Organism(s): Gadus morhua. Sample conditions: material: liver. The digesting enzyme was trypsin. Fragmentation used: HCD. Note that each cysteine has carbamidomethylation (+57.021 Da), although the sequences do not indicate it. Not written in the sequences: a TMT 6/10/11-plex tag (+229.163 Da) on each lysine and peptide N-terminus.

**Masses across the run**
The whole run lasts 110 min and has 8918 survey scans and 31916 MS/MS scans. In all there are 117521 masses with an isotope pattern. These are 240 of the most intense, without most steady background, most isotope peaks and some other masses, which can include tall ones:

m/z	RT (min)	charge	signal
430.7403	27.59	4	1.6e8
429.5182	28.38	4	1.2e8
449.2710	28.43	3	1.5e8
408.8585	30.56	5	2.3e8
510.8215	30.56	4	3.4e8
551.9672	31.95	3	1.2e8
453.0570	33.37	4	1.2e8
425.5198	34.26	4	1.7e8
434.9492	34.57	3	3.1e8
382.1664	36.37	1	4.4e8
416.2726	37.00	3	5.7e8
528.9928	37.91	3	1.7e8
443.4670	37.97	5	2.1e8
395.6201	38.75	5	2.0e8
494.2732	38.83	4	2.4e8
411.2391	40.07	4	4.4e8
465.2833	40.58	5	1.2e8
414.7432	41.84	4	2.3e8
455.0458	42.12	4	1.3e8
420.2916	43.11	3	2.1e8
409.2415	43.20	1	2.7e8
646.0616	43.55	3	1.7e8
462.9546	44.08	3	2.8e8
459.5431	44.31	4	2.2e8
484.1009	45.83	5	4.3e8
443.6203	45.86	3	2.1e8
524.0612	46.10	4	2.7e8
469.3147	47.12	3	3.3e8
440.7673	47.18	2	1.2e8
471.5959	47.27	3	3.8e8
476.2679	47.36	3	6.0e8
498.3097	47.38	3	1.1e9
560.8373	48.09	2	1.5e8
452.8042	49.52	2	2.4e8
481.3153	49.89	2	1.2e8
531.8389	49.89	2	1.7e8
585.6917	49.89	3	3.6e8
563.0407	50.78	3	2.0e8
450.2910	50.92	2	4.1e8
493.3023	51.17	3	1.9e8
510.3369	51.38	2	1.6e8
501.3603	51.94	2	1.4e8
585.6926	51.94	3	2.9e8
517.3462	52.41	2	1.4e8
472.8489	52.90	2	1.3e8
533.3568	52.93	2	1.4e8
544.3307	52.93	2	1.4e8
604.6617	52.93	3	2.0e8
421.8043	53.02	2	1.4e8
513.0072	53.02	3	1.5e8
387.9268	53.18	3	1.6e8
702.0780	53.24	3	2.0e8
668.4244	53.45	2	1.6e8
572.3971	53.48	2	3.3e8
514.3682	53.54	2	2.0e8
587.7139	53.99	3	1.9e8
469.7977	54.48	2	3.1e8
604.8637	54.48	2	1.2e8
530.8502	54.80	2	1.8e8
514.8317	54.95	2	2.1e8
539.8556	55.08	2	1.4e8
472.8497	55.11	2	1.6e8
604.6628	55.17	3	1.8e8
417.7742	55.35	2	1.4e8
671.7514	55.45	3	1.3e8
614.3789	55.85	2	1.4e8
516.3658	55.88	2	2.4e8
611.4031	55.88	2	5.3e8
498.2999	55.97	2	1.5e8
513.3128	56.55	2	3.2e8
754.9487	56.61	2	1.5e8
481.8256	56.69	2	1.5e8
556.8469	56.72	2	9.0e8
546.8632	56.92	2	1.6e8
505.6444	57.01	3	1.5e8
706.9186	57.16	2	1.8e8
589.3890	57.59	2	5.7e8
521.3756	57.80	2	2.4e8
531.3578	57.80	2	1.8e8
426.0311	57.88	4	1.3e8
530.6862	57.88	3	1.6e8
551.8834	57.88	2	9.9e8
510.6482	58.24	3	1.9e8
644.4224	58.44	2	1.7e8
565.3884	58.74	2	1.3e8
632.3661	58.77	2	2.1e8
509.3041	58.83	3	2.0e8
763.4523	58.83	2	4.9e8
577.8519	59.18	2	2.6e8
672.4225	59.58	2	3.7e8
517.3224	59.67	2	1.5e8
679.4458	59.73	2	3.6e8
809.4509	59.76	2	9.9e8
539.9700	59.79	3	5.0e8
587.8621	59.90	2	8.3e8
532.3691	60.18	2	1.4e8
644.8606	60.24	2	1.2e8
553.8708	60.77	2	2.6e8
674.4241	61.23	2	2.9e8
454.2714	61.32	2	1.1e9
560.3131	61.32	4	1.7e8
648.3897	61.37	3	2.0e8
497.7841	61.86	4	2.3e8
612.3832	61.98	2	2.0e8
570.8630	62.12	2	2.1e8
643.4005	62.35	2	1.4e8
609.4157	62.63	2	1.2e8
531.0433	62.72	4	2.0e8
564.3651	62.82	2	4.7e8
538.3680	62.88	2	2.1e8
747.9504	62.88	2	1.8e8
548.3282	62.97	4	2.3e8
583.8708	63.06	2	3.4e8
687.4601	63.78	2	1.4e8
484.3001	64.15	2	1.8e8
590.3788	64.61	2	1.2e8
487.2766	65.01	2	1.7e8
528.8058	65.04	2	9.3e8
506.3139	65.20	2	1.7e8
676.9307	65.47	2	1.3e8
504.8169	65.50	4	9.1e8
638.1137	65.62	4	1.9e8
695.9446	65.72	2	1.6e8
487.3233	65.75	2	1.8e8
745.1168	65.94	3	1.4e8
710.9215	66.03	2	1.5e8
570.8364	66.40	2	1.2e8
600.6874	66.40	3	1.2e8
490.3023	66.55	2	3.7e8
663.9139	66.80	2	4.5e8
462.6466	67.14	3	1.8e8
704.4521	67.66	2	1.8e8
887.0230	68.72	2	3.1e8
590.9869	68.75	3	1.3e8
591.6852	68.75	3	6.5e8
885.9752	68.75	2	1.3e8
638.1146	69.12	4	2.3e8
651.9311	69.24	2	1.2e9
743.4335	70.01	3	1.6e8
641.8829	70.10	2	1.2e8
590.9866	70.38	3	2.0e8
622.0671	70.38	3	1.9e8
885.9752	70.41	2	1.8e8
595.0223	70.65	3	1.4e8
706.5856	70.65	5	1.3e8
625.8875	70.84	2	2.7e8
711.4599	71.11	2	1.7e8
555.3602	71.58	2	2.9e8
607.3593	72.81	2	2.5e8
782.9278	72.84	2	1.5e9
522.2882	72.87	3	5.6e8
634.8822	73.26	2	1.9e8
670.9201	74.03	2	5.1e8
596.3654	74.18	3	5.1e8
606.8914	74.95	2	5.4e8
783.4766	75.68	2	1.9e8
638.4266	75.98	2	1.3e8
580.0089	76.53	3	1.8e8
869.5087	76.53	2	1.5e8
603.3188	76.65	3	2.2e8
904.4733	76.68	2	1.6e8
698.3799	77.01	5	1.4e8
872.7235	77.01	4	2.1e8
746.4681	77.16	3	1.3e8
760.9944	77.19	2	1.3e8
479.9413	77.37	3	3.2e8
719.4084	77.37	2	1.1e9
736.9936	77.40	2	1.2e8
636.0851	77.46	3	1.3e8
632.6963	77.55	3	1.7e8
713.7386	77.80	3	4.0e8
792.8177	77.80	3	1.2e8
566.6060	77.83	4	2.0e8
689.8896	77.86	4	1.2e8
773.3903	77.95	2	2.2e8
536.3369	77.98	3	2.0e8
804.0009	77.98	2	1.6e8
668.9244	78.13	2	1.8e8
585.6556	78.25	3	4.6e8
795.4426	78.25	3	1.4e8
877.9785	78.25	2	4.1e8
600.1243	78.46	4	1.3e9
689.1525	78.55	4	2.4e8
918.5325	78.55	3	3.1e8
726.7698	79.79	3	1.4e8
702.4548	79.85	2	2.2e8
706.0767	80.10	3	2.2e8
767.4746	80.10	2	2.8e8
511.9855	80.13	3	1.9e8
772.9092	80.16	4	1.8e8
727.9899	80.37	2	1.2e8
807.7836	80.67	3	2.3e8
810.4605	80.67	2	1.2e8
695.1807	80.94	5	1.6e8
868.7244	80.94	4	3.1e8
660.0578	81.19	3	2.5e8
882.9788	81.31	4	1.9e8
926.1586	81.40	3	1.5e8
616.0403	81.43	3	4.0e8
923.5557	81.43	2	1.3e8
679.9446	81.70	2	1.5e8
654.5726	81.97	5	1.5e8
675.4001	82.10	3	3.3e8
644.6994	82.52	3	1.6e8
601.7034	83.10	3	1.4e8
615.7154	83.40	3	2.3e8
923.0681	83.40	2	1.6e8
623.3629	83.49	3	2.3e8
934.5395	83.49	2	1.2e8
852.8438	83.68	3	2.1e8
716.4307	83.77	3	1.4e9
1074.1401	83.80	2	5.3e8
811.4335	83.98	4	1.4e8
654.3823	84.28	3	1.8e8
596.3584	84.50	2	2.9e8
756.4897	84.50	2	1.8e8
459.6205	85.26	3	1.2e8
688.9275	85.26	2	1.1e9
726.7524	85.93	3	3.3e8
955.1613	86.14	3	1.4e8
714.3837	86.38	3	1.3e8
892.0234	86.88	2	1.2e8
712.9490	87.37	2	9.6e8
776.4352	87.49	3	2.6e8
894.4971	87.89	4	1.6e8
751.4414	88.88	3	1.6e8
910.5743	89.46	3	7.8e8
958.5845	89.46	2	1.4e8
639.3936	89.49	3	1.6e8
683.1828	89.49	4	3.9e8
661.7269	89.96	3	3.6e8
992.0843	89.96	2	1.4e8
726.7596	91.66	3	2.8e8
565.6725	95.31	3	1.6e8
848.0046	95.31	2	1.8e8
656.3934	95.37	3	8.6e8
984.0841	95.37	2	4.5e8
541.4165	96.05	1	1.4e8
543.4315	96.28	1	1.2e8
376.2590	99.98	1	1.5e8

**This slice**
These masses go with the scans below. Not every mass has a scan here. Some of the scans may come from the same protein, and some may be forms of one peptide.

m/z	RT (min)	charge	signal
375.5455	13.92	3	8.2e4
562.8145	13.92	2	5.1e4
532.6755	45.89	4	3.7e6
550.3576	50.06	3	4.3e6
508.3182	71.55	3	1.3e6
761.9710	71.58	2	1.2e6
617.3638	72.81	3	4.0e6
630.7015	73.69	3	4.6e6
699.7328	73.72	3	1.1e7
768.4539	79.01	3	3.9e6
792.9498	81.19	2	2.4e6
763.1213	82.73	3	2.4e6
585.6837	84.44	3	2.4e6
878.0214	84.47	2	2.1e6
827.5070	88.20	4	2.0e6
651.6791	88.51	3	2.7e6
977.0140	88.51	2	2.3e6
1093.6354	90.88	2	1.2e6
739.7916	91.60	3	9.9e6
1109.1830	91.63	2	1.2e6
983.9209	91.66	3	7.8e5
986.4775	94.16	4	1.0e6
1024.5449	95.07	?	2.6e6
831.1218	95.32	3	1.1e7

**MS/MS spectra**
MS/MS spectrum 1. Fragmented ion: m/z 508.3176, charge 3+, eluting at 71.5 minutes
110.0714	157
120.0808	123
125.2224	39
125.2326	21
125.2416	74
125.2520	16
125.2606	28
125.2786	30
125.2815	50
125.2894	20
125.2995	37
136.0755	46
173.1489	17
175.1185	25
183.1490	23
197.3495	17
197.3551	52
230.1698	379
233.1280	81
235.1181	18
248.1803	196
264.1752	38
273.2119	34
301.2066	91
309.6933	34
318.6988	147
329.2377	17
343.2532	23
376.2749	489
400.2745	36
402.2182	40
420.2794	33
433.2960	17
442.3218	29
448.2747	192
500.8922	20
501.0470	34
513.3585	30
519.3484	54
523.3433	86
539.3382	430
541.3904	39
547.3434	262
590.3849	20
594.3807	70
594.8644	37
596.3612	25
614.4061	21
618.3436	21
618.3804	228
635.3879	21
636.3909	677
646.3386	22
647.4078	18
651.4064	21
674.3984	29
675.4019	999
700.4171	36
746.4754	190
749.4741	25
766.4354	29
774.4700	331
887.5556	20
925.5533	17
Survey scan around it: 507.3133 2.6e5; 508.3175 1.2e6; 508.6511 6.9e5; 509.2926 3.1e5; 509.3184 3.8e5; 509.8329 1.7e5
Assigned peaks: 675.4019 = b5, 636.3909 = y3, 376.2749 = y1, 539.3382 = y2, 230.1698 = tag ion, 774.4700 = b6, 547.3434 = b3, 618.3804 = b4, 448.2747 = b2, 746.4754 = a6, 318.6988 = y3 2+, 120.0808 = Imm-F, 301.2066 = b1, 519.3484 = a3, 136.0755 = Imm-Y, 273.2119 = a1, 420.2794 = a2, 749.4741 = y4, 590.3849 = a4, 887.5556 = b7, 647.4078 = a5
Assignment: AFVAGVLPYK [99%]
Protein: RNA 3'-terminal phosphate cyclase (RTCA, A0A8C5BHI0)

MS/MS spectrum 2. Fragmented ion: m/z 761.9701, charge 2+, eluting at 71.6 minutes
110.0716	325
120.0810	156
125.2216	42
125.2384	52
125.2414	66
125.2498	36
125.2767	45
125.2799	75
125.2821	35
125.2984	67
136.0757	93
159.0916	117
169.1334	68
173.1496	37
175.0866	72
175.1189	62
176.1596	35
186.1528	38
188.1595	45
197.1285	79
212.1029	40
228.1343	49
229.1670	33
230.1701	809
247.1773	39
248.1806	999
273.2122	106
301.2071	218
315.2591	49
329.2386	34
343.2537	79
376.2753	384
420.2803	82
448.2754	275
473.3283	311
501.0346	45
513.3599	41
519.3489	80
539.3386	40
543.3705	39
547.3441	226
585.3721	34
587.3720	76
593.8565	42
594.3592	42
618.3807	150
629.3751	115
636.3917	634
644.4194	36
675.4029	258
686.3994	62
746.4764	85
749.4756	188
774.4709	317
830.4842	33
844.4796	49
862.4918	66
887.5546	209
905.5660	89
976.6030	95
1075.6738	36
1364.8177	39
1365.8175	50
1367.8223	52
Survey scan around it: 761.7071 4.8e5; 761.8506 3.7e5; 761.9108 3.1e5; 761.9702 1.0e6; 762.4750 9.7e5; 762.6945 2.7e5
The same neutral mass as scan 1, at another charge and at about the same time. Shared peaks include that scan's b4, b5, b6, b7, y1, y2, y3 and y4.
Assigned peaks: 230.1701 = tag ion, 636.3917 = y3, 376.2753 = y1, 774.4709 = b6, 448.2754 = b2, 675.4029 = b5, 547.3441 = b3, 301.2071 = b1, 887.5546 = b7, 749.4756 = y4, 120.0810 = Imm-F, 618.3807 = b4, 273.2122 = a1, 976.6030 = y7, 136.0757 = Imm-Y, 905.5660 = y6, 746.4764 = a6, 420.2803 = a2, 519.3489 = a3, 228.1343 = internal-VAG, 539.3386 = y2, 1075.6738 = y8
Assignment: AFVAGVLPYK [99%]
Protein: RNA 3'-terminal phosphate cyclase (RTCA, A0A8C5BHI0)

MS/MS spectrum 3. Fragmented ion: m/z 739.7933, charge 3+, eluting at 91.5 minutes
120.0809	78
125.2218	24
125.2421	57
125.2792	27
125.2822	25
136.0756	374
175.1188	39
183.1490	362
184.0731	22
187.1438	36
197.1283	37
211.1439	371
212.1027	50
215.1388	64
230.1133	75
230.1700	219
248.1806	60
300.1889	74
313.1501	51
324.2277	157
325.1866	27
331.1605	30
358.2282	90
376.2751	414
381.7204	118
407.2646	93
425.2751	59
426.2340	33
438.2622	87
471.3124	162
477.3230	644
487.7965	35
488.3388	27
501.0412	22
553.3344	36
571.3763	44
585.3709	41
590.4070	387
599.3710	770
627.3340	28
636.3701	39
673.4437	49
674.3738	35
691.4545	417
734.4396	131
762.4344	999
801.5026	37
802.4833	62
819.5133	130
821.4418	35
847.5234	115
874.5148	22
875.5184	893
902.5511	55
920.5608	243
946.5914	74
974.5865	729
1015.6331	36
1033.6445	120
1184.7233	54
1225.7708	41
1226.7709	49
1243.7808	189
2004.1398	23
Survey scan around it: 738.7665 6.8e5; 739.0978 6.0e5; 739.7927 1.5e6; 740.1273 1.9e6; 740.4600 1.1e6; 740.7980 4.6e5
Assigned peaks: 762.4344 = b5, 875.5184 = b6, 599.3710 = b4, 974.5865 = b7, 477.3230 = y2, 691.4545 = y4, 376.2751 = y1, 590.4070 = y3, 136.0756 = Imm-Y, 211.1439 = internal-PI, 183.1490 = internal-PI-CO, 920.5608 = y6, 230.1700 = tag ion, 1243.7808 = y9, 471.3124 = b3, 324.2277 = internal-PIL, 734.4396 = a5, 819.5133 = y5, 1033.6445 = y7, 847.5234 = a6, 358.2282 = b2, 230.1133 = internal-TQ, 946.5914 = a7, 215.1388 = internal-LT, 802.4833 = y5-NH3, 425.2751 = internal-PILT, 902.5511 = y6-H2O, 1184.7233 = b9, 313.1501 = internal-TQT-H2O, 212.1027 = internal-TQ-H2O, 673.4437 = y4-H2O, 1226.7709 = y9-H2O isotope, 571.3763 = a4, 1225.7708 = y9-H2O, 801.5026 = y5-H2O, 197.1283 = internal-VP, 553.3344 = internal-PILTQ, 1015.6331 = y7-H2O, 187.1438 = internal-LT-CO, 331.1605 = internal-TQT
Assignment: GALQYLVPILTQTLTK [99%]
Protein: Importin N-terminal domain-containing protein (A0A8C5CVY1)

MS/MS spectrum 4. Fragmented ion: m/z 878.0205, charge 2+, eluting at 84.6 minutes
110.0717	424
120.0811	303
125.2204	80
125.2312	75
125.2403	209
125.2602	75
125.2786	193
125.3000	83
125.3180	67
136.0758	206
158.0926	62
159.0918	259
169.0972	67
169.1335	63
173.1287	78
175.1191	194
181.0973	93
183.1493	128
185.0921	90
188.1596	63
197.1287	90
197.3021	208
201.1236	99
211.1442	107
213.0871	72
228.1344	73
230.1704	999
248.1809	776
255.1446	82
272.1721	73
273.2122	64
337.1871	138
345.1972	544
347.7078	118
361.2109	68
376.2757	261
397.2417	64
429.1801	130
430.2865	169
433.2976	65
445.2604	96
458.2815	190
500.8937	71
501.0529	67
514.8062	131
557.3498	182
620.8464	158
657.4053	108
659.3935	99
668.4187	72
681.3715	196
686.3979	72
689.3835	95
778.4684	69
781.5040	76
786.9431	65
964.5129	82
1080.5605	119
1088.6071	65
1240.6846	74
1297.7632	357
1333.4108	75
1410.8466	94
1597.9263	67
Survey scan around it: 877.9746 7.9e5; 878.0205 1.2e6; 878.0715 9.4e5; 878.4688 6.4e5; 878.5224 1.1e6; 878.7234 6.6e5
Assigned peaks: 230.1704 = tag ion, 345.1972 = b1, 1297.7632 = y11, 120.0811 = Imm-F, 175.1191 = y1, 458.2815 = b2, 430.2865 = a2, 1410.8466 = y12, 255.1446 = y2-NH3, 781.5040 = b5, 272.1721 = y2, 668.4187 = b4, 158.0926 = y1-NH3
Assignment: DIPLLFLQNTVPR [99%]
Protein: methylcrotonoyl-CoA carboxylase (si:ch211-198n5.11, A0A8C5A0X4)

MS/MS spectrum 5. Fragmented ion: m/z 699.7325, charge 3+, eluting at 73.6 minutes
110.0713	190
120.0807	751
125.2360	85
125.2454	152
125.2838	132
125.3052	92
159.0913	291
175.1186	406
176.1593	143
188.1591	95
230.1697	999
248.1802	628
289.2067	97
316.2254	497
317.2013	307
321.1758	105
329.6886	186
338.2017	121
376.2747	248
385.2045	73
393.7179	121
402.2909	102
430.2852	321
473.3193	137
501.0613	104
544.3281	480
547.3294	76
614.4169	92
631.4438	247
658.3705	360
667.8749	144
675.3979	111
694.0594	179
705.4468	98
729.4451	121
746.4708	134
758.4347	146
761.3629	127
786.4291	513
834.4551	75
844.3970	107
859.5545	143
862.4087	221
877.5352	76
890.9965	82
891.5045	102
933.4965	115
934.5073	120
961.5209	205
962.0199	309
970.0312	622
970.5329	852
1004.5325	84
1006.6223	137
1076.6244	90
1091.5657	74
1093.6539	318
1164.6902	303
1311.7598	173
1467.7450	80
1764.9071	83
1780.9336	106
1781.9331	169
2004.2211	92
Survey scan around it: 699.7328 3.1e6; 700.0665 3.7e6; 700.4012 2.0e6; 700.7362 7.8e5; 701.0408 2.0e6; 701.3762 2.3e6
Assigned peaks: 230.1697 = tag ion, 120.0807 = Imm-F, 786.4291 = b5, 316.2254 = y3 2+, 544.3281 = b3, 175.1186 = y1, 658.3705 = b4, 430.2852 = b2, 1093.6539 = y7, 317.2013 = b1, 1164.6902 = y8, 631.4438 = y3, 694.0594 = p-NH3 3+, 1311.7598 = y9, 758.4347 = a5, 859.5545 = y5, 1006.6223 = y6, 746.4708 = y4, 729.4451 = y4-NH3, 934.5073 = b6 isotope, 933.4965 = b6, 402.2909 = a2, 891.5045 = y13 2+ isotope, 289.2067 = a1, 614.4169 = y3-NH3, 1076.6244 = y7-NH3, 1004.5325 = b7, 890.9965 = y13 2+, 547.3294 = y7 2+, 834.4551 = y12 2+, 1091.5657 = b8
Assignment: SLNNQFASFIDKVR [99%]
Protein: Keratin, type II cytoskeletal 1 (KRT1, P04264, Homo sapiens) (or a close relative), a common contaminant

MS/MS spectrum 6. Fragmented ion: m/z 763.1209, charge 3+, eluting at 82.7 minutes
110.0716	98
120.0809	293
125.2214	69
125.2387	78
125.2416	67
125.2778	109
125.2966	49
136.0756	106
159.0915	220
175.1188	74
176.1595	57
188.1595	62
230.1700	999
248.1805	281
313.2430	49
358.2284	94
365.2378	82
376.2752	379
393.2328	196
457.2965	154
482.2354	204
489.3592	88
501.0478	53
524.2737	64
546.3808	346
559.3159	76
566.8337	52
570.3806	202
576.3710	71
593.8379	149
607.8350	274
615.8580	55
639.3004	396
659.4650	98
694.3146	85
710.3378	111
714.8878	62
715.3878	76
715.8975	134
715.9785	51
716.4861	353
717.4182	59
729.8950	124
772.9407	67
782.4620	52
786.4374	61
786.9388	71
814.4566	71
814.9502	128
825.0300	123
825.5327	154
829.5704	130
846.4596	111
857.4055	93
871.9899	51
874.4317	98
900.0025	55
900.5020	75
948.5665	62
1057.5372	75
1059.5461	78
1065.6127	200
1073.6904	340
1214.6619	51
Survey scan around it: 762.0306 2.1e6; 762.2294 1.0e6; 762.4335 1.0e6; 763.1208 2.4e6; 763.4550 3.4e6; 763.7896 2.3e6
Assigned peaks: 230.1700 = tag ion, 639.3004 = b3, 376.2752 = y1, 716.4861 = y5, 546.3808 = y3, 1073.6904 = y8, 120.0809 = Imm-F, 607.8350 = b6 2+, 393.2328 = b1, 825.5327 = y11 2+ isotope, 829.5704 = y6, 814.9502 = b10 2+, 729.8950 = b8 2+, 825.0300 = y11 2+, 710.3378 = b4, 136.0756 = Imm-Y, 659.4650 = y4, 857.4055 = b5, 489.3592 = y2, 365.2378 = a1, 900.5020 = b12 2+ isotope, 786.9388 = b9 2+ isotope, 576.3710 = internal-AFK, 524.2737 = b2, 786.4374 = b9 2+, 900.0025 = b12 2+, 715.9785 = y9 2+, 1214.6619 = b6
Assignment: YMDAFKPFLGIGLK [99%]
Protein: Importin N-terminal domain-containing protein (A0A8C5CVY1)

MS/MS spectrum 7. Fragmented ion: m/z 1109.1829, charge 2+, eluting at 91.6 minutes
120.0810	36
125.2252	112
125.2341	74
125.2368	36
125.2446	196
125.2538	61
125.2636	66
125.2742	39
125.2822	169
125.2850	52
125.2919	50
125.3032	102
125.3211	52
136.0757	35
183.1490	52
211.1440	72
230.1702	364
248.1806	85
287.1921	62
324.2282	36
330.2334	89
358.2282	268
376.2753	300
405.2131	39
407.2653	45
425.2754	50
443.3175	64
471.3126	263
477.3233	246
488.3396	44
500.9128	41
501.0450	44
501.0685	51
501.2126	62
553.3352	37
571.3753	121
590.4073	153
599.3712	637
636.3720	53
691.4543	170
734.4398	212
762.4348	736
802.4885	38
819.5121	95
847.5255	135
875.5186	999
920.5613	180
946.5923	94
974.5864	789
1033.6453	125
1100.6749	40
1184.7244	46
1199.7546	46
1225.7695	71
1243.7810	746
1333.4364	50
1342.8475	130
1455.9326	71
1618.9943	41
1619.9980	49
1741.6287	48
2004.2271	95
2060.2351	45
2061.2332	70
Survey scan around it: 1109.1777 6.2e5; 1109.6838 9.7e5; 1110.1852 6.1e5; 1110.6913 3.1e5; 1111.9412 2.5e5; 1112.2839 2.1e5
The same neutral mass as scan 3, in a different charge state and at about the same time. Recurring here: scan 3's y1, y2, y3, y4, y5, y6, y7 and y9.
Assigned peaks: 875.5186 = b6, 974.5864 = b7, 1243.7810 = y9, 762.4348 = b5, 599.3712 = b4, 230.1702 = tag ion, 376.2753 = y1, 358.2282 = b2, 471.3126 = b3, 477.3233 = y2, 734.4398 = a5, 920.5613 = y6, 691.4543 = y4, 590.4073 = y3, 847.5255 = a6, 1342.8475 = y10, 1033.6453 = y7, 571.3753 = a4, 819.5121 = y5, 946.5923 = a7, 330.2334 = a2, 211.1440 = internal-PI, 1225.7695 = y9-H2O, 1455.9326 = y11, 443.3175 = a3, 287.1921 = b1, 183.1490 = internal-PI-CO, 425.2754 = internal-PILT, 1619.9980 = y12 isotope, 1184.7244 = b9, 1618.9943 = y12, 1100.6749 = p-NH3 2+, 405.2131 = internal-LQY, 802.4885 = y5-NH3, 553.3352 = internal-PILTQ, 324.2282 = internal-PIL, 136.0757 = Imm-Y
Assignment: GALQYLVPILTQTLTK [99%]
Protein: Importin N-terminal domain-containing protein (A0A8C5CVY1)

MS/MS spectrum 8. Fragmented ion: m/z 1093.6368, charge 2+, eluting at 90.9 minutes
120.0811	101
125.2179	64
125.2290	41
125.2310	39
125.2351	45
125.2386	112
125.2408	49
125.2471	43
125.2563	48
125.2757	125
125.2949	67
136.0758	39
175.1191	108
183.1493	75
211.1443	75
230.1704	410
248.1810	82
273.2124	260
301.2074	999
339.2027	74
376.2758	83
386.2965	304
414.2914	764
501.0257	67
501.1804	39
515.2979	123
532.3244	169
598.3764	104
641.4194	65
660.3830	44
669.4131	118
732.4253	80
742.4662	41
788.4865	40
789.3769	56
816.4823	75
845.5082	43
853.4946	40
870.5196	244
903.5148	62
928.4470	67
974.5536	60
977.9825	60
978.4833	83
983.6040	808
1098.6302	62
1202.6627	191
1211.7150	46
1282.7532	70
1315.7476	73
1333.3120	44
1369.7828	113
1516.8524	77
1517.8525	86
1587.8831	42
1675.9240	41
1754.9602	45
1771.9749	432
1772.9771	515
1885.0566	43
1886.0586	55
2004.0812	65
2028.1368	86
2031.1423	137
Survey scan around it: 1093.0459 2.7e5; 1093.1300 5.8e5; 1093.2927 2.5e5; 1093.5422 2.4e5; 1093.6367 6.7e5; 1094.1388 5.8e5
Assigned peaks: 301.2074 = b1, 983.6040 = y8, 414.2914 = b2, 1772.9771 = y16 isotope, 1771.9749 = y16, 230.1704 = tag ion, 386.2965 = a2, 273.2124 = a1, 870.5196 = y7, 1202.6627 = b10, 532.3244 = y4, 515.2979 = y4-NH3, 669.4131 = b5, 1369.7828 = y12, 175.1191 = y1, 598.3764 = b4, 120.0811 = Imm-F, 1517.8525 = y13 isotope, 1516.8524 = y13, 211.1443 = internal-LP, 183.1493 = internal-LP-CO, 816.4823 = b6, 339.2027 = internal-PLQ, 1315.7476 = b11, 1282.7532 = y11, 641.4194 = a5, 903.5148 = b7, 1098.6302 = y9, 974.5536 = b8, 1886.0586 = y17 isotope, 1211.7150 = y10, 1754.9602 = y16-NH3, 660.3830 = y5, 1885.0566 = y17, 1587.8831 = y14, 853.4946 = y7-NH3, 788.4865 = a6
Assignment: ALPSAFSALDLPLQPLFR selected as M+1 [99%]
Protein: methylcrotonoyl-CoA carboxylase (si:ch211-198n5.11, A0A8C5A0X4)

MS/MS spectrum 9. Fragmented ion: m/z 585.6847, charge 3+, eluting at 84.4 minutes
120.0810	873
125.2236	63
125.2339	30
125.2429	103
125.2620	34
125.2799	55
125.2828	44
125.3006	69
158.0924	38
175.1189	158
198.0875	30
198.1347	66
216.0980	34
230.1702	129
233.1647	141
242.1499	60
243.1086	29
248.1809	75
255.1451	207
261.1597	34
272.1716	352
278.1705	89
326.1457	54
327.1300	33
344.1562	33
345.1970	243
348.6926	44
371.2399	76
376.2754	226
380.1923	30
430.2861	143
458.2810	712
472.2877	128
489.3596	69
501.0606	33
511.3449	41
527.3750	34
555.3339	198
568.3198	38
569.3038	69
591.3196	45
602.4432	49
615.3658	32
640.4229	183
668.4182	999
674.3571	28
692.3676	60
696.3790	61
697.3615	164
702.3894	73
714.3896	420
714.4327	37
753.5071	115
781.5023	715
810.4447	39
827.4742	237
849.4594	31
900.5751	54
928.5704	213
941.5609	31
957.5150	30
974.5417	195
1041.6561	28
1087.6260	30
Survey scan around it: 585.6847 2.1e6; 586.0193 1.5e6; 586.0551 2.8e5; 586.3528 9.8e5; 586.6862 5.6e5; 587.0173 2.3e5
The same neutral mass as scan 4, in a different charge state and at about the same time. Shared peaks include that scan's b1, b2, b4, b5, y1 and y2.
Assigned peaks: 668.4182 = b4, 120.0810 = Imm-F, 781.5023 = b5, 458.2810 = b2, 714.3896 = y6, 272.1716 = y2, 345.1970 = b1, 827.4742 = y7, 928.5704 = b6, 255.1451 = y2-NH3, 555.3339 = b3, 974.5417 = y8, 640.4229 = a4, 697.3615 = y6-NH3, 175.1189 = y1, 430.2861 = a2, 233.1647 = internal-LF-CO, 230.1702 = tag ion, 472.2877 = y4, 753.5071 = a5, 371.2399 = y3, 569.3038 = y5-NH3, 696.3790 = y6-H2O, 242.1499 = internal-LQ, 900.5751 = a6, 326.1457 = internal-QNT-H2O, 348.6926 = y6-H2O 2+, 810.4447 = y7-NH3, 568.3198 = y5-H2O, 158.0924 = y1-NH3, 216.0980 = internal-NT, 261.1597 = internal-LF, 344.1562 = internal-QNT, 957.5150 = y8-NH3, 198.0875 = internal-NT-H2O, 1087.6260 = y9, 243.1086 = internal-QN, 1041.6561 = b7
Assignment: DIPLLFLQNTVPR [99%]
Protein: methylcrotonoyl-CoA carboxylase (si:ch211-198n5.11, A0A8C5A0X4)

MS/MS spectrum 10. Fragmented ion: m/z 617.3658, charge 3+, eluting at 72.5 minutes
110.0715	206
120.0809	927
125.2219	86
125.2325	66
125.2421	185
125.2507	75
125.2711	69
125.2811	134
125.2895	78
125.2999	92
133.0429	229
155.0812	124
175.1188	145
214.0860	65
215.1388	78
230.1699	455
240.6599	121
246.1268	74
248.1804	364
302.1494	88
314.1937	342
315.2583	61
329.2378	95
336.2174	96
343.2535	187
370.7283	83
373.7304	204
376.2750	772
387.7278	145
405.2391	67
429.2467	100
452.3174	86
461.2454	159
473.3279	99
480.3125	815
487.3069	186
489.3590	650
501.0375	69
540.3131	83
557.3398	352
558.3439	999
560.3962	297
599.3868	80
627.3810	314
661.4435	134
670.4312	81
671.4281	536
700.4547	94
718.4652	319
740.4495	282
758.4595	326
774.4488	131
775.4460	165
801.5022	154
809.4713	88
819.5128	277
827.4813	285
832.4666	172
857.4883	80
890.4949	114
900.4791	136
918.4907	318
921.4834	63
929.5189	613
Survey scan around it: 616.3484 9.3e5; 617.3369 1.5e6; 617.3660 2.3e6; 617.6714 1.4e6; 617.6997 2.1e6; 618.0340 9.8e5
Assigned peaks: 558.3439 = b4, 376.2750 = y1, 489.3590 = y2, 671.4281 = b5, 230.1699 = tag ion, 758.4595 = b6, 718.4652 = y5, 918.4907 = b7, 560.3962 = y3, 740.4495 = b6-H2O, 819.5128 = y6, 133.0429 = Imm-C(cam), 487.3069 = b3, 801.5022 = y6-H2O, 900.4791 = b7-H2O, 661.4435 = y4, 890.4949 = a7, 329.2378 = b1, 700.4547 = y5-H2O
Assignment: VSAALSCITGTAIK [99%]
Protein: RNA 3'-terminal phosphate cyclase (RTCA, A0A8C5BHI0)

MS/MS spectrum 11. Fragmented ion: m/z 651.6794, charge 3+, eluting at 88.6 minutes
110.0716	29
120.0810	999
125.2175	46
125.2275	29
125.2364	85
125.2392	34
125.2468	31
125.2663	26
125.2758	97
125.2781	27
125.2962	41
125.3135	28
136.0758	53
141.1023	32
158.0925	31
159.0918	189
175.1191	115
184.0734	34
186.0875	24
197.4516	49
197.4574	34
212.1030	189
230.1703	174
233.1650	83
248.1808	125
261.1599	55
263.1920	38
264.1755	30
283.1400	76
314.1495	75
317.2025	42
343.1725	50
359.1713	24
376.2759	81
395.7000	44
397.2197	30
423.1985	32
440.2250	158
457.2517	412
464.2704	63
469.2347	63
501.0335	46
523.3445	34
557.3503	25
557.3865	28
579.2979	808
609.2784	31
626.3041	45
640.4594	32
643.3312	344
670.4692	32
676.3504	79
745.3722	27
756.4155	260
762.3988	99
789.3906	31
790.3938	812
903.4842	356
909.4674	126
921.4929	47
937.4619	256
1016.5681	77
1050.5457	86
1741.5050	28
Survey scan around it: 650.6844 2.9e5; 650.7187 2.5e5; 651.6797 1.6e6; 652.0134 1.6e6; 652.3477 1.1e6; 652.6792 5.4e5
Assigned peaks: 120.0810 = Imm-F, 790.3938 = b5, 579.2979 = b3, 457.2517 = y4, 903.4842 = y7, 643.3312 = y5, 756.4155 = y6, 937.4619 = b6, 159.0918 = Imm-W, 212.1030 = internal-PN, 230.1703 = tag ion, 440.2250 = y4-NH3, 909.4674 = a6, 175.1191 = y1, 762.3988 = a5, 1050.5457 = b7, 233.1650 = internal-FL-CO, 676.3504 = b4, 1016.5681 = y8, 283.1400 = internal-PNA, 464.2704 = b2, 261.1599 = internal-FL, 343.1725 = y3-NH3, 626.3041 = y5-NH3, 317.2025 = b1, 158.0925 = y1-NH3, 359.1713 = internal-PNF, 186.0875 = internal-NA
Assignment: SFDPNFLFLWPNAR [99%]
Protein: methylcrotonoyl-CoA carboxylase (si:ch211-198n5.11, A0A8C5A0X4)

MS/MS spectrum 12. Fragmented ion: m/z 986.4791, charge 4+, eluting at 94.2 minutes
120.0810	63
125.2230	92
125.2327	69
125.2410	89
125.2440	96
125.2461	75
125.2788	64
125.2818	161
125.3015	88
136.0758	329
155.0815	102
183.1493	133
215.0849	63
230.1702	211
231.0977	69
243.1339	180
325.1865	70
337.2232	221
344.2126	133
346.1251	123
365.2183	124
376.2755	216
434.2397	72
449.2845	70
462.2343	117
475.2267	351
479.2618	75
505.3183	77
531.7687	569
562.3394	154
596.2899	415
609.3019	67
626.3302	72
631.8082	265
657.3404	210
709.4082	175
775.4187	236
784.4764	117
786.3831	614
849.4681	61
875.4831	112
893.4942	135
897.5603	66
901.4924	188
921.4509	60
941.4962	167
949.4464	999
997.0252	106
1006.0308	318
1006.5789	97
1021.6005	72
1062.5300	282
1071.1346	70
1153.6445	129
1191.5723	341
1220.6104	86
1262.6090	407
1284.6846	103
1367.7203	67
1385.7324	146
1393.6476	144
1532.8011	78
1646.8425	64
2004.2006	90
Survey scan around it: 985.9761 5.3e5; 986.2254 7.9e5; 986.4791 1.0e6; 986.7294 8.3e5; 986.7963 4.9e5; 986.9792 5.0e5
Assigned peaks: 949.4464 = b6, 786.3831 = b5, 1191.5723 = b8, 136.0758 = Imm-Y, 1062.5300 = b7, 376.2755 = y1, 230.1702 = tag ion, 709.4082 = y4, 941.4962 = y6, 562.3394 = y3, 1385.7324 = y10-CH4SO, 344.2126 = b1, 365.2183 = internal-PGPI, 346.1251 = internal-TED, 1284.6846 = y9-CH4SO, 1532.8011 = y11-CH4SO, 505.3183 = y2, 479.2618 = internal-PGPIN, 626.3302 = internal-PGPINF, 325.1865 = internal-PIN, 1646.8425 = y12-CH4SO, 120.0810 = Imm-F, 921.4509 = a6
Assignment: NPTEDYLETMMNEAPGPINFTM(ox)FLTMFGEK [35%]; NPTEDYLETM(ox)MNEAPGPINFTMFLTMFGEK [30%]; NPTEDYLETMM(ox)NEAPGPINFTMFLTMFGEK [25%]
These differ only in where the modification sits.
Protein: EF-hand domain-containing protein (A0A8C4ZPA2)

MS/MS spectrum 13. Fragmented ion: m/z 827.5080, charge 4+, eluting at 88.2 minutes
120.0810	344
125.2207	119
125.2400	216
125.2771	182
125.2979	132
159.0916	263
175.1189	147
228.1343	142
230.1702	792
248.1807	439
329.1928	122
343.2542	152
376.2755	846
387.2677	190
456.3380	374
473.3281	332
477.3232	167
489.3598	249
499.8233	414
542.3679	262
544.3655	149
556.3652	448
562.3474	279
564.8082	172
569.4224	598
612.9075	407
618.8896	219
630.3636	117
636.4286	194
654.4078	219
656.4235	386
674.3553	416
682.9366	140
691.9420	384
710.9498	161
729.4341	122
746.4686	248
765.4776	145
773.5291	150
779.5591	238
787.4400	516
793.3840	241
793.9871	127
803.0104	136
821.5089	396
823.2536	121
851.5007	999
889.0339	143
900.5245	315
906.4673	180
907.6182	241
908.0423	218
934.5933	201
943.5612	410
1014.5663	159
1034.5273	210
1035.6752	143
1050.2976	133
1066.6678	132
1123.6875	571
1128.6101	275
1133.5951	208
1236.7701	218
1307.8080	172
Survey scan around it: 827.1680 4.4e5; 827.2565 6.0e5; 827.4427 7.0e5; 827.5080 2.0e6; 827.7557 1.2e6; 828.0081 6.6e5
Assigned peaks: 851.5007 = b12 2+, 376.2755 = y1, 230.1702 = tag ion, 1123.6875 = y6, 556.3652 = b6 2+, 499.8233 = b5 2+, 943.5612 = b14 2+, 612.9075 = b7 2+, 656.4235 = b8 2+, 691.9420 = b9 2+, 120.0810 = Imm-F, 562.3474 = y6 2+, 746.4686 = y10 2+, 618.8896 = y7 2+, 654.4078 = y8 2+, 1236.7701 = y7, 908.0423 = b13 2+, 387.2677 = b3 2+, 1307.8080 = y8, 710.9498 = y9 2+, 773.5291 = b3, 765.4776 = b10 2+, 889.0339 = y13 2+, 228.1343 = internal-IGG, 682.9366 = b9-H2O 2+, 803.0104 = y11 2+, 1066.6678 = y5, 793.9871 = b11 2+
Assignment: SVKPQILSAFGDIALAIGGEFKK selected as M+1 [99%]
Protein: Importin N-terminal domain-containing protein (A0A8C5CVY1)

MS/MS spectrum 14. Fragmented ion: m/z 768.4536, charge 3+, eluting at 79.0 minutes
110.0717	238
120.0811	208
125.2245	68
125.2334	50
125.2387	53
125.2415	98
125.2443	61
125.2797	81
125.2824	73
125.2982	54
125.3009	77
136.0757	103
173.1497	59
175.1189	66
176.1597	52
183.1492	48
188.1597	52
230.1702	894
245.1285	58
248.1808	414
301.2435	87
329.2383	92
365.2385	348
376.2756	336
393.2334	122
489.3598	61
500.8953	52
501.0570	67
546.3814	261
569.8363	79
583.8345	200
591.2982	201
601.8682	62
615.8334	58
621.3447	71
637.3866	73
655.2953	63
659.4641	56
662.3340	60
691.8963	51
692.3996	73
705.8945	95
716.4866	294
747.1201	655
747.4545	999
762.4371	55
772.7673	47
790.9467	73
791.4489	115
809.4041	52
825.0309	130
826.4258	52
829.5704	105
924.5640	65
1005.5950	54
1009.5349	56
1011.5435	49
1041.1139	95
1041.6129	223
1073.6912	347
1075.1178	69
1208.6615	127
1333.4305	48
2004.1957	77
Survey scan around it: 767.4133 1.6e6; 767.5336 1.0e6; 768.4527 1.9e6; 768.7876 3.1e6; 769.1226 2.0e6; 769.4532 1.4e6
Against scan 6, this peptide measures about 16.00 Da heavier. Shared peaks include scan 6's y1, y2, y3, y4, y5, y6, y8 and y11 2+. Shifted by that mass, divided by the ion's charge: that scan's b3 to 655.2953, b6 2+ to 615.8334.
Assigned peaks: 747.4545 = p-CH4SO 3+ isotope, 230.1702 = tag ion, 747.1201 = p-CH4SO 3+, 365.2385 = a1, 1073.6912 = y8, 376.2756 = y1, 716.4866 = y5, 546.3814 = y3, 120.0811 = Imm-F, 591.2982 = b3-CH4SO, 825.0309 = y11 2+, 393.2334 = b1, 829.5704 = y6, 136.0757 = Imm-Y, 655.2953 = b3, 489.3598 = y2, 662.3340 = b4-CH4SO, 615.8334 = b6 2+, 659.4641 = y4, 809.4041 = b5-CH4SO
Assignment: YM(ox)DAFKPFLGIGLK [99%]
Protein: Importin N-terminal domain-containing protein (A0A8C5CVY1)

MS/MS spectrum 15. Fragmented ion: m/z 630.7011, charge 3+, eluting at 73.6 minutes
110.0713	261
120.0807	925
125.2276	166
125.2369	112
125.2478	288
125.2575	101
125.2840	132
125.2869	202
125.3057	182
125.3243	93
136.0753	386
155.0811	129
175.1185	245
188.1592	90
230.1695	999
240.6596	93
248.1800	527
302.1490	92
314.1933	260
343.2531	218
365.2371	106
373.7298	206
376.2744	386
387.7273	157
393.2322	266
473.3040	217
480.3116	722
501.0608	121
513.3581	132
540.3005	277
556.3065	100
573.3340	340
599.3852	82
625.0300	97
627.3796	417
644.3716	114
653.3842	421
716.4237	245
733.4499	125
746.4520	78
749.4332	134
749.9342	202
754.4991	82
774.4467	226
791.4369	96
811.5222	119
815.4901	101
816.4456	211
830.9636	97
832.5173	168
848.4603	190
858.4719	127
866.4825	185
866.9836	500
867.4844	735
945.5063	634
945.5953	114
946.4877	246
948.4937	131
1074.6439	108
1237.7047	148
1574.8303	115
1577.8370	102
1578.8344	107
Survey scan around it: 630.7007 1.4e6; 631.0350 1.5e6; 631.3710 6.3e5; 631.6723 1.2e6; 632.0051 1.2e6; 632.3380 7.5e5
Assigned peaks: 230.1695 = tag ion, 120.0807 = Imm-F, 653.3842 = b3, 136.0753 = Imm-Y, 540.3005 = b2, 393.2322 = b1, 175.1185 = y1, 716.4237 = y4-NH3, 473.3040 = y6 2+, 816.4456 = b4, 749.9342 = y10 2+ isotope, 832.5173 = y5, 1237.7047 = y8, 749.4332 = y10 2+, 733.4499 = y4, 945.5953 = y6, 1074.6439 = y7, 365.2371 = a1, 815.4901 = y5-NH3, 625.0300 = p-NH3 3+
Assignment: YFLYEIVSNKR [99%]
Protein: HD domain-containing protein (A0A8C5F424)

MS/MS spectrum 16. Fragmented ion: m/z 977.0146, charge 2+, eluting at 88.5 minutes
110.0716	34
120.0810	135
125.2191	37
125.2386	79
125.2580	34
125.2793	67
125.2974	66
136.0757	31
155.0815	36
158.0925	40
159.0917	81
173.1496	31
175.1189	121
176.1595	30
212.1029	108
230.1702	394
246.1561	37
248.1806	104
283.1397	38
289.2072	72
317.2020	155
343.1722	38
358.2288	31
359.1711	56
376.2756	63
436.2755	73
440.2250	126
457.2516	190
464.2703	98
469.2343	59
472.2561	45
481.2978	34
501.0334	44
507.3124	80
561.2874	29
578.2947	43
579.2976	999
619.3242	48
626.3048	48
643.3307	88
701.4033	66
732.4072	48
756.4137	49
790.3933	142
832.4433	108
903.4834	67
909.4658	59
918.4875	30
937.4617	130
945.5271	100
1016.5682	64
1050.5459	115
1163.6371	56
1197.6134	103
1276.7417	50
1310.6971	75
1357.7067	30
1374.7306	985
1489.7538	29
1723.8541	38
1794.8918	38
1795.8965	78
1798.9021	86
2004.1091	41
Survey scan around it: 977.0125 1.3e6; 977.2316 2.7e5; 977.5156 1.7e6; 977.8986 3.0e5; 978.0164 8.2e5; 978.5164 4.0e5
The same neutral mass as scan 11, in a different charge state and at about the same time. Recurring here: that scan's b6, b7, y1, y4, y5, y6, y7 and y8.
Assigned peaks: 579.2976 = b3, 1374.7306 = y11, 230.1702 = tag ion, 457.2516 = y4, 317.2020 = b1, 790.3933 = b5, 120.0810 = Imm-F, 937.4617 = b6, 440.2250 = y4-NH3, 175.1189 = y1, 1050.5459 = b7, 212.1029 = internal-PN, 1197.6134 = b8, 464.2703 = b2, 643.3307 = y5, 159.0917 = Imm-W, 1310.6971 = b9, 436.2755 = a2, 289.2072 = a1, 903.4834 = y7, 1016.5682 = y8, 909.4658 = a6, 359.1711 = internal-PNF, 1163.6371 = y9, 756.4137 = y6, 626.3048 = y5-NH3, 619.3242 = internal-PNFLF, 732.4072 = internal-PNFLFL, 472.2561 = internal-PNFL, 158.0925 = y1-NH3, 343.1722 = y3-NH3, 283.1397 = internal-PNA, 246.1561 = y2, 1357.7067 = y11-NH3, 561.2874 = b3-H2O, 1489.7538 = y12
Assignment: SFDPNFLFLWPNAR [99%]
Protein: methylcrotonoyl-CoA carboxylase (si:ch211-198n5.11, A0A8C5A0X4)
Another precursor seems to contribute: QLTEMLPGILSQLGADSLTSLRK, 3+, precursor 977.23. Ions: 376.2756 = y1, 701.4033 = b4, 832.4433 = b5, 945.5271 = b6, 1276.7417 = y10

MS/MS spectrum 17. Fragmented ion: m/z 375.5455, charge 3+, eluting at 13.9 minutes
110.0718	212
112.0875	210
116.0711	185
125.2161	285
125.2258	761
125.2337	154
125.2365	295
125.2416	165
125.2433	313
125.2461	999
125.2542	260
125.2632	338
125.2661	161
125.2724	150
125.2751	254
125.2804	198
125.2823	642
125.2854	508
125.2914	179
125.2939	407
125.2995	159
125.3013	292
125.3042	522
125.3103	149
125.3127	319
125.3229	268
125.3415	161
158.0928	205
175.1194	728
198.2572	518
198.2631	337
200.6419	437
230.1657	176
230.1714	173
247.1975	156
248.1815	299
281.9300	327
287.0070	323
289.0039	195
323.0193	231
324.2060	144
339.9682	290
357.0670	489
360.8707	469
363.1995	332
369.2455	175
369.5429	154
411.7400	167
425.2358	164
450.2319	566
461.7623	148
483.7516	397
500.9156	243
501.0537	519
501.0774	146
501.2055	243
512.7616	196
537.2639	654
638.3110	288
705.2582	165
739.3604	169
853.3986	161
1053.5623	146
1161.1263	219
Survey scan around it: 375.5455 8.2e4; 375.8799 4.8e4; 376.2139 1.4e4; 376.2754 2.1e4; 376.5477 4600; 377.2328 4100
Assigned peaks: 175.1194 = y1, 537.2639 = y5, 450.2319 = y4, 363.1995 = y3, 638.3110 = y6, 112.0875 = Imm-R-NH3, 158.0928 = y1-NH3, 230.1714 = tag ion, 739.3604 = y7, 425.2358 = b6 2+, 369.5429 = p-H2O 3+
Assignment: RTTSSSTR [99%]
Protein: Keratin, type II cytoskeletal 1 (KRT1, P04264, Homo sapiens) (or a close relative), a common contaminant

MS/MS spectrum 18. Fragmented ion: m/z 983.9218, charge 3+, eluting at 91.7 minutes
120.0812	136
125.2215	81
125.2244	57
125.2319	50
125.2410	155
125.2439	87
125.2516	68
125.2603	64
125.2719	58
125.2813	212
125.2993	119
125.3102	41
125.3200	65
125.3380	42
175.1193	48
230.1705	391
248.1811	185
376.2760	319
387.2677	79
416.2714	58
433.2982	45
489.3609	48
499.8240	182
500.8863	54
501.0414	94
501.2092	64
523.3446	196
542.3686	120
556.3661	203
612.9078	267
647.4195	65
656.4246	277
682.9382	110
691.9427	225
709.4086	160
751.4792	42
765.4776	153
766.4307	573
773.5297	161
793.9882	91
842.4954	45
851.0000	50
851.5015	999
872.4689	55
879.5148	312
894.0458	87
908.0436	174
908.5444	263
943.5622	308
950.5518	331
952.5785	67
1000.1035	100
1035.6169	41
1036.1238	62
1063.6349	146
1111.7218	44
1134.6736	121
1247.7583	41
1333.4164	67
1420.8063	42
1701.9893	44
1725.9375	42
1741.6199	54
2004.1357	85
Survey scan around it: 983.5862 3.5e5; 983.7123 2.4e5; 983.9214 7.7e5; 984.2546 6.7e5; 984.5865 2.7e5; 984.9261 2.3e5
Assigned peaks: 851.5015 = b12 2+, 766.4307 = y5, 230.1705 = tag ion, 950.5518 = y7, 376.2760 = y1, 879.5148 = y6, 943.5622 = b14 2+, 656.4246 = b8 2+, 612.9078 = b7 2+, 908.5444 = b13 2+ isotope, 691.9427 = b9 2+, 556.3661 = b6 2+, 523.3446 = y2, 499.8240 = b5 2+, 908.0436 = b13 2+, 773.5297 = b3, 709.4086 = y4, 765.4776 = b10 2+, 1063.6349 = y8, 120.0812 = Imm-F, 1134.6736 = y9, 682.9382 = b9-H2O 2+, 1000.1035 = b15 2+, 793.9882 = b11 2+, 387.2677 = b3 2+, 647.4195 = b8-H2O 2+, 1036.1238 = b16 2+ isotope, 416.2714 = b2, 842.4954 = b12-H2O 2+, 1111.7218 = b6, 1701.9893 = b12, 1035.6169 = b16 2+, 1247.7583 = y10
Assignment: SVKPQILSAFGDIALAIGGEFK selected as M+1 [99%]
Protein: Importin N-terminal domain-containing protein (A0A8C5CVY1)

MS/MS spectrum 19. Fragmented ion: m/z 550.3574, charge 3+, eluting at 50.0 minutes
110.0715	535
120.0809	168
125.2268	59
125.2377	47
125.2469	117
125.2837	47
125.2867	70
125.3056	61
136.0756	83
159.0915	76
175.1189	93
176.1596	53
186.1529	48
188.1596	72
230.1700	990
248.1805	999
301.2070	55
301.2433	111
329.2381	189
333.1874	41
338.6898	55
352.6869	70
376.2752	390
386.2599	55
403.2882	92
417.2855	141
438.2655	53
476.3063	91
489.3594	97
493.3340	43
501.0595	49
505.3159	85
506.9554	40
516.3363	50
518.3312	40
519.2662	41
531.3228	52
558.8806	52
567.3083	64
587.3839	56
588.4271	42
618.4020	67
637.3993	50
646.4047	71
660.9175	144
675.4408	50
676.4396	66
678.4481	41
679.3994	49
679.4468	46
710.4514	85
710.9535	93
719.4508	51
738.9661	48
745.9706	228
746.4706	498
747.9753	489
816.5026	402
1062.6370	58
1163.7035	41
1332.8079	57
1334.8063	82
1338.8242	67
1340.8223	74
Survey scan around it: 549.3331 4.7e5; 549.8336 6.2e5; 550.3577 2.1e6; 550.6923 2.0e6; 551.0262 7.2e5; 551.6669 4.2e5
Assigned peaks: 230.1700 = tag ion, 816.5026 = y5, 376.2752 = y1, 329.2381 = b1, 120.0809 = Imm-F, 660.9175 = y7 2+, 417.2855 = b3 2+, 301.2433 = a1, 476.3063 = b2, 505.3159 = y2, 618.4020 = y3, 587.3839 = y6 2+, 719.4508 = y4, 637.3993 = b7 2+, 516.3363 = b5 2+
Assignment: VFKPTLEK [99%]
Protein: RNA 3'-terminal phosphate cyclase (RTCA, A0A8C5BHI0)

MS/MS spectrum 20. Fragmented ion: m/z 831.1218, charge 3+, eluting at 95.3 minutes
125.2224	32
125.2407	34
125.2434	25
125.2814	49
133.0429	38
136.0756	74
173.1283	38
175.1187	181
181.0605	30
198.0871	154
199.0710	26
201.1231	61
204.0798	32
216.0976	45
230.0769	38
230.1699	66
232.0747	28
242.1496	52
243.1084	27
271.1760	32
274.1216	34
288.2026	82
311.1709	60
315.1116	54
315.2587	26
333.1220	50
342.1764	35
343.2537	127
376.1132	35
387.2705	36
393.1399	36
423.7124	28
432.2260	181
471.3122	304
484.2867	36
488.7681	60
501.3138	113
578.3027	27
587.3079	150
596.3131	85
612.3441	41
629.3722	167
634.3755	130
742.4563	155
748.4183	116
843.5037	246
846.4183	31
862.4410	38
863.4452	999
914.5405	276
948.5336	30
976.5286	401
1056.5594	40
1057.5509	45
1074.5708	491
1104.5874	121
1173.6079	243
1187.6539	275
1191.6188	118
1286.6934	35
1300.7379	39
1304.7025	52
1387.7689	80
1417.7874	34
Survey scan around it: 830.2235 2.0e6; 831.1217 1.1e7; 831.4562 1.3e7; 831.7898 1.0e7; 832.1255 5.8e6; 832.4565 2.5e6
Assigned peaks: 863.4452 = b5, 1074.5708 = y9, 976.5286 = b6, 471.3122 = b2, 914.5405 = y8, 1187.6539 = y10, 843.5037 = y7, 1173.6079 = b8-H2O, 175.1187 = y1, 629.3722 = y5, 742.4563 = y6, 198.0871 = internal-QS-H2O, 634.3755 = b3, 343.2537 = b1, 1104.5874 = b7, 1191.6188 = b8, 748.4183 = b4, 501.3138 = y4, 288.2026 = y2, 1387.7689 = y12, 136.0756 = Imm-Y, 230.1699 = tag ion, 201.1231 = internal-SL, 315.1116 = internal-CAT-H2O, 242.1496 = internal-LQ, 1304.7025 = b9, 333.1220 = internal-CAT, 216.0976 = internal-QS, 1057.5509 = y9-NH3, 612.3441 = y5-NH3, 1056.5594 = y9-H2O, 1300.7379 = y11, 133.0429 = Imm-C(cam), 173.1283 = internal-SL-CO, 230.0769 = internal-ND, 393.1399 = internal-YND, 484.2867 = y4-NH3, 387.2705 = y3, 1286.6934 = b9-H2O, 342.1764 = internal-QNV, 274.1216 = internal-LC, 1417.7874 = b10, 204.0798 = internal-CA-CO, 271.1760 = y2-NH3, 846.4183 = b5-NH3, 948.5336 = a6, 232.0747 = internal-CA, 243.1084 = internal-QN, 315.2587 = a1
Assignment: IQYNDLQSLLCATLQNVLR [99%]
Protein: Importin N-terminal domain-containing protein (A0A8C5CVY1)

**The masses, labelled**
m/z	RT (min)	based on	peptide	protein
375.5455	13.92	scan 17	RTTSSSTR	KRT1 of Homo sapiens (or a close relative), a contaminant
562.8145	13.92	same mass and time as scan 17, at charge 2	RTTSSSTR	KRT1 of Homo sapiens (or a close relative), a contaminant
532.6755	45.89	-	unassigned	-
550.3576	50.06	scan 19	VFKPTLEK	RTCA
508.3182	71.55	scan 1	AFVAGVLPYK	RTCA
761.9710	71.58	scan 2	AFVAGVLPYK	RTCA
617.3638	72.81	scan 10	VSAALSCITGTAIK	RTCA
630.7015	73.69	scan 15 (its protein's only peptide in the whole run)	YFLYEIVSNKR	HD domain-containing protein (A0A8C5F424) (rests on one peptide)
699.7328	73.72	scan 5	SLNNQFASFIDKVR	KRT1 of Homo sapiens (or a close relative), a contaminant
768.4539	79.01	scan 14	YM(ox)DAFKPFLGIGLK	Importin N-terminal domain-containing protein (A0A8C5CVY1)
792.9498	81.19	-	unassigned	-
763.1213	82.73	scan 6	YMDAFKPFLGIGLK	Importin N-terminal domain-containing protein (A0A8C5CVY1)
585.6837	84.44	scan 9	DIPLLFLQNTVPR	si:ch211-198n5.11
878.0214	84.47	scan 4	DIPLLFLQNTVPR	si:ch211-198n5.11
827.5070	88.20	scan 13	SVKPQILSAFGDIALAIGGEFKK selected as M+1	Importin N-terminal domain-containing protein (A0A8C5CVY1)
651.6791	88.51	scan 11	SFDPNFLFLWPNAR	si:ch211-198n5.11
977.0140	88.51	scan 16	SFDPNFLFLWPNAR	si:ch211-198n5.11
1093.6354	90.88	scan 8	ALPSAFSALDLPLQPLFR selected as M+1	si:ch211-198n5.11
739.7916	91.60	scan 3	GALQYLVPILTQTLTK	Importin N-terminal domain-containing protein (A0A8C5CVY1)
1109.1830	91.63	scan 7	GALQYLVPILTQTLTK	Importin N-terminal domain-containing protein (A0A8C5CVY1)
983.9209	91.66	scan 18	SVKPQILSAFGDIALAIGGEFK selected as M+1	Importin N-terminal domain-containing protein (A0A8C5CVY1)
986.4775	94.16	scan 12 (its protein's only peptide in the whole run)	NPTEDYLETMMNEAPGPINFTM(ox)FLTMFGEK (site uncertain)	EF-hand domain-containing protein (A0A8C4ZPA2) (rests on one peptide)
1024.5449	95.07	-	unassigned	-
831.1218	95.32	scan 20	IQYNDLQSLLCATLQNVLR	Importin N-terminal domain-containing protein (A0A8C5CVY1)

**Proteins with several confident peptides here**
- Scans 1, 2, 10 and 19: 3 peptides of RNA 3'-terminal phosphate cyclase (RTCA, A0A8C5BHI0). These scans cover residues 22-35, 139-146 and 196-205 of its 497 residues.
- Scans 3, 6, 7, 13, 14, 18 and 20: 5 peptides of Importin N-terminal domain-containing protein (A0A8C5CVY1). These scans cover residues 298-313, 556-574, 627-640 and 689-711 of its 949 residues.
- Scans 4, 8, 9, 11 and 16: 3 peptides of methylcrotonoyl-CoA carboxylase (si:ch211-198n5.11, A0A8C5A0X4). These scans cover residues 92-109, 467-479 and 533-546 of its 629 residues.
- Scans 5 and 17: 2 peptides of Keratin, type II cytoskeletal 1 (KRT1, P04264, Homo sapiens), a common contaminant. These scans cover residues 30-37 and 186-199 of its 644 residues.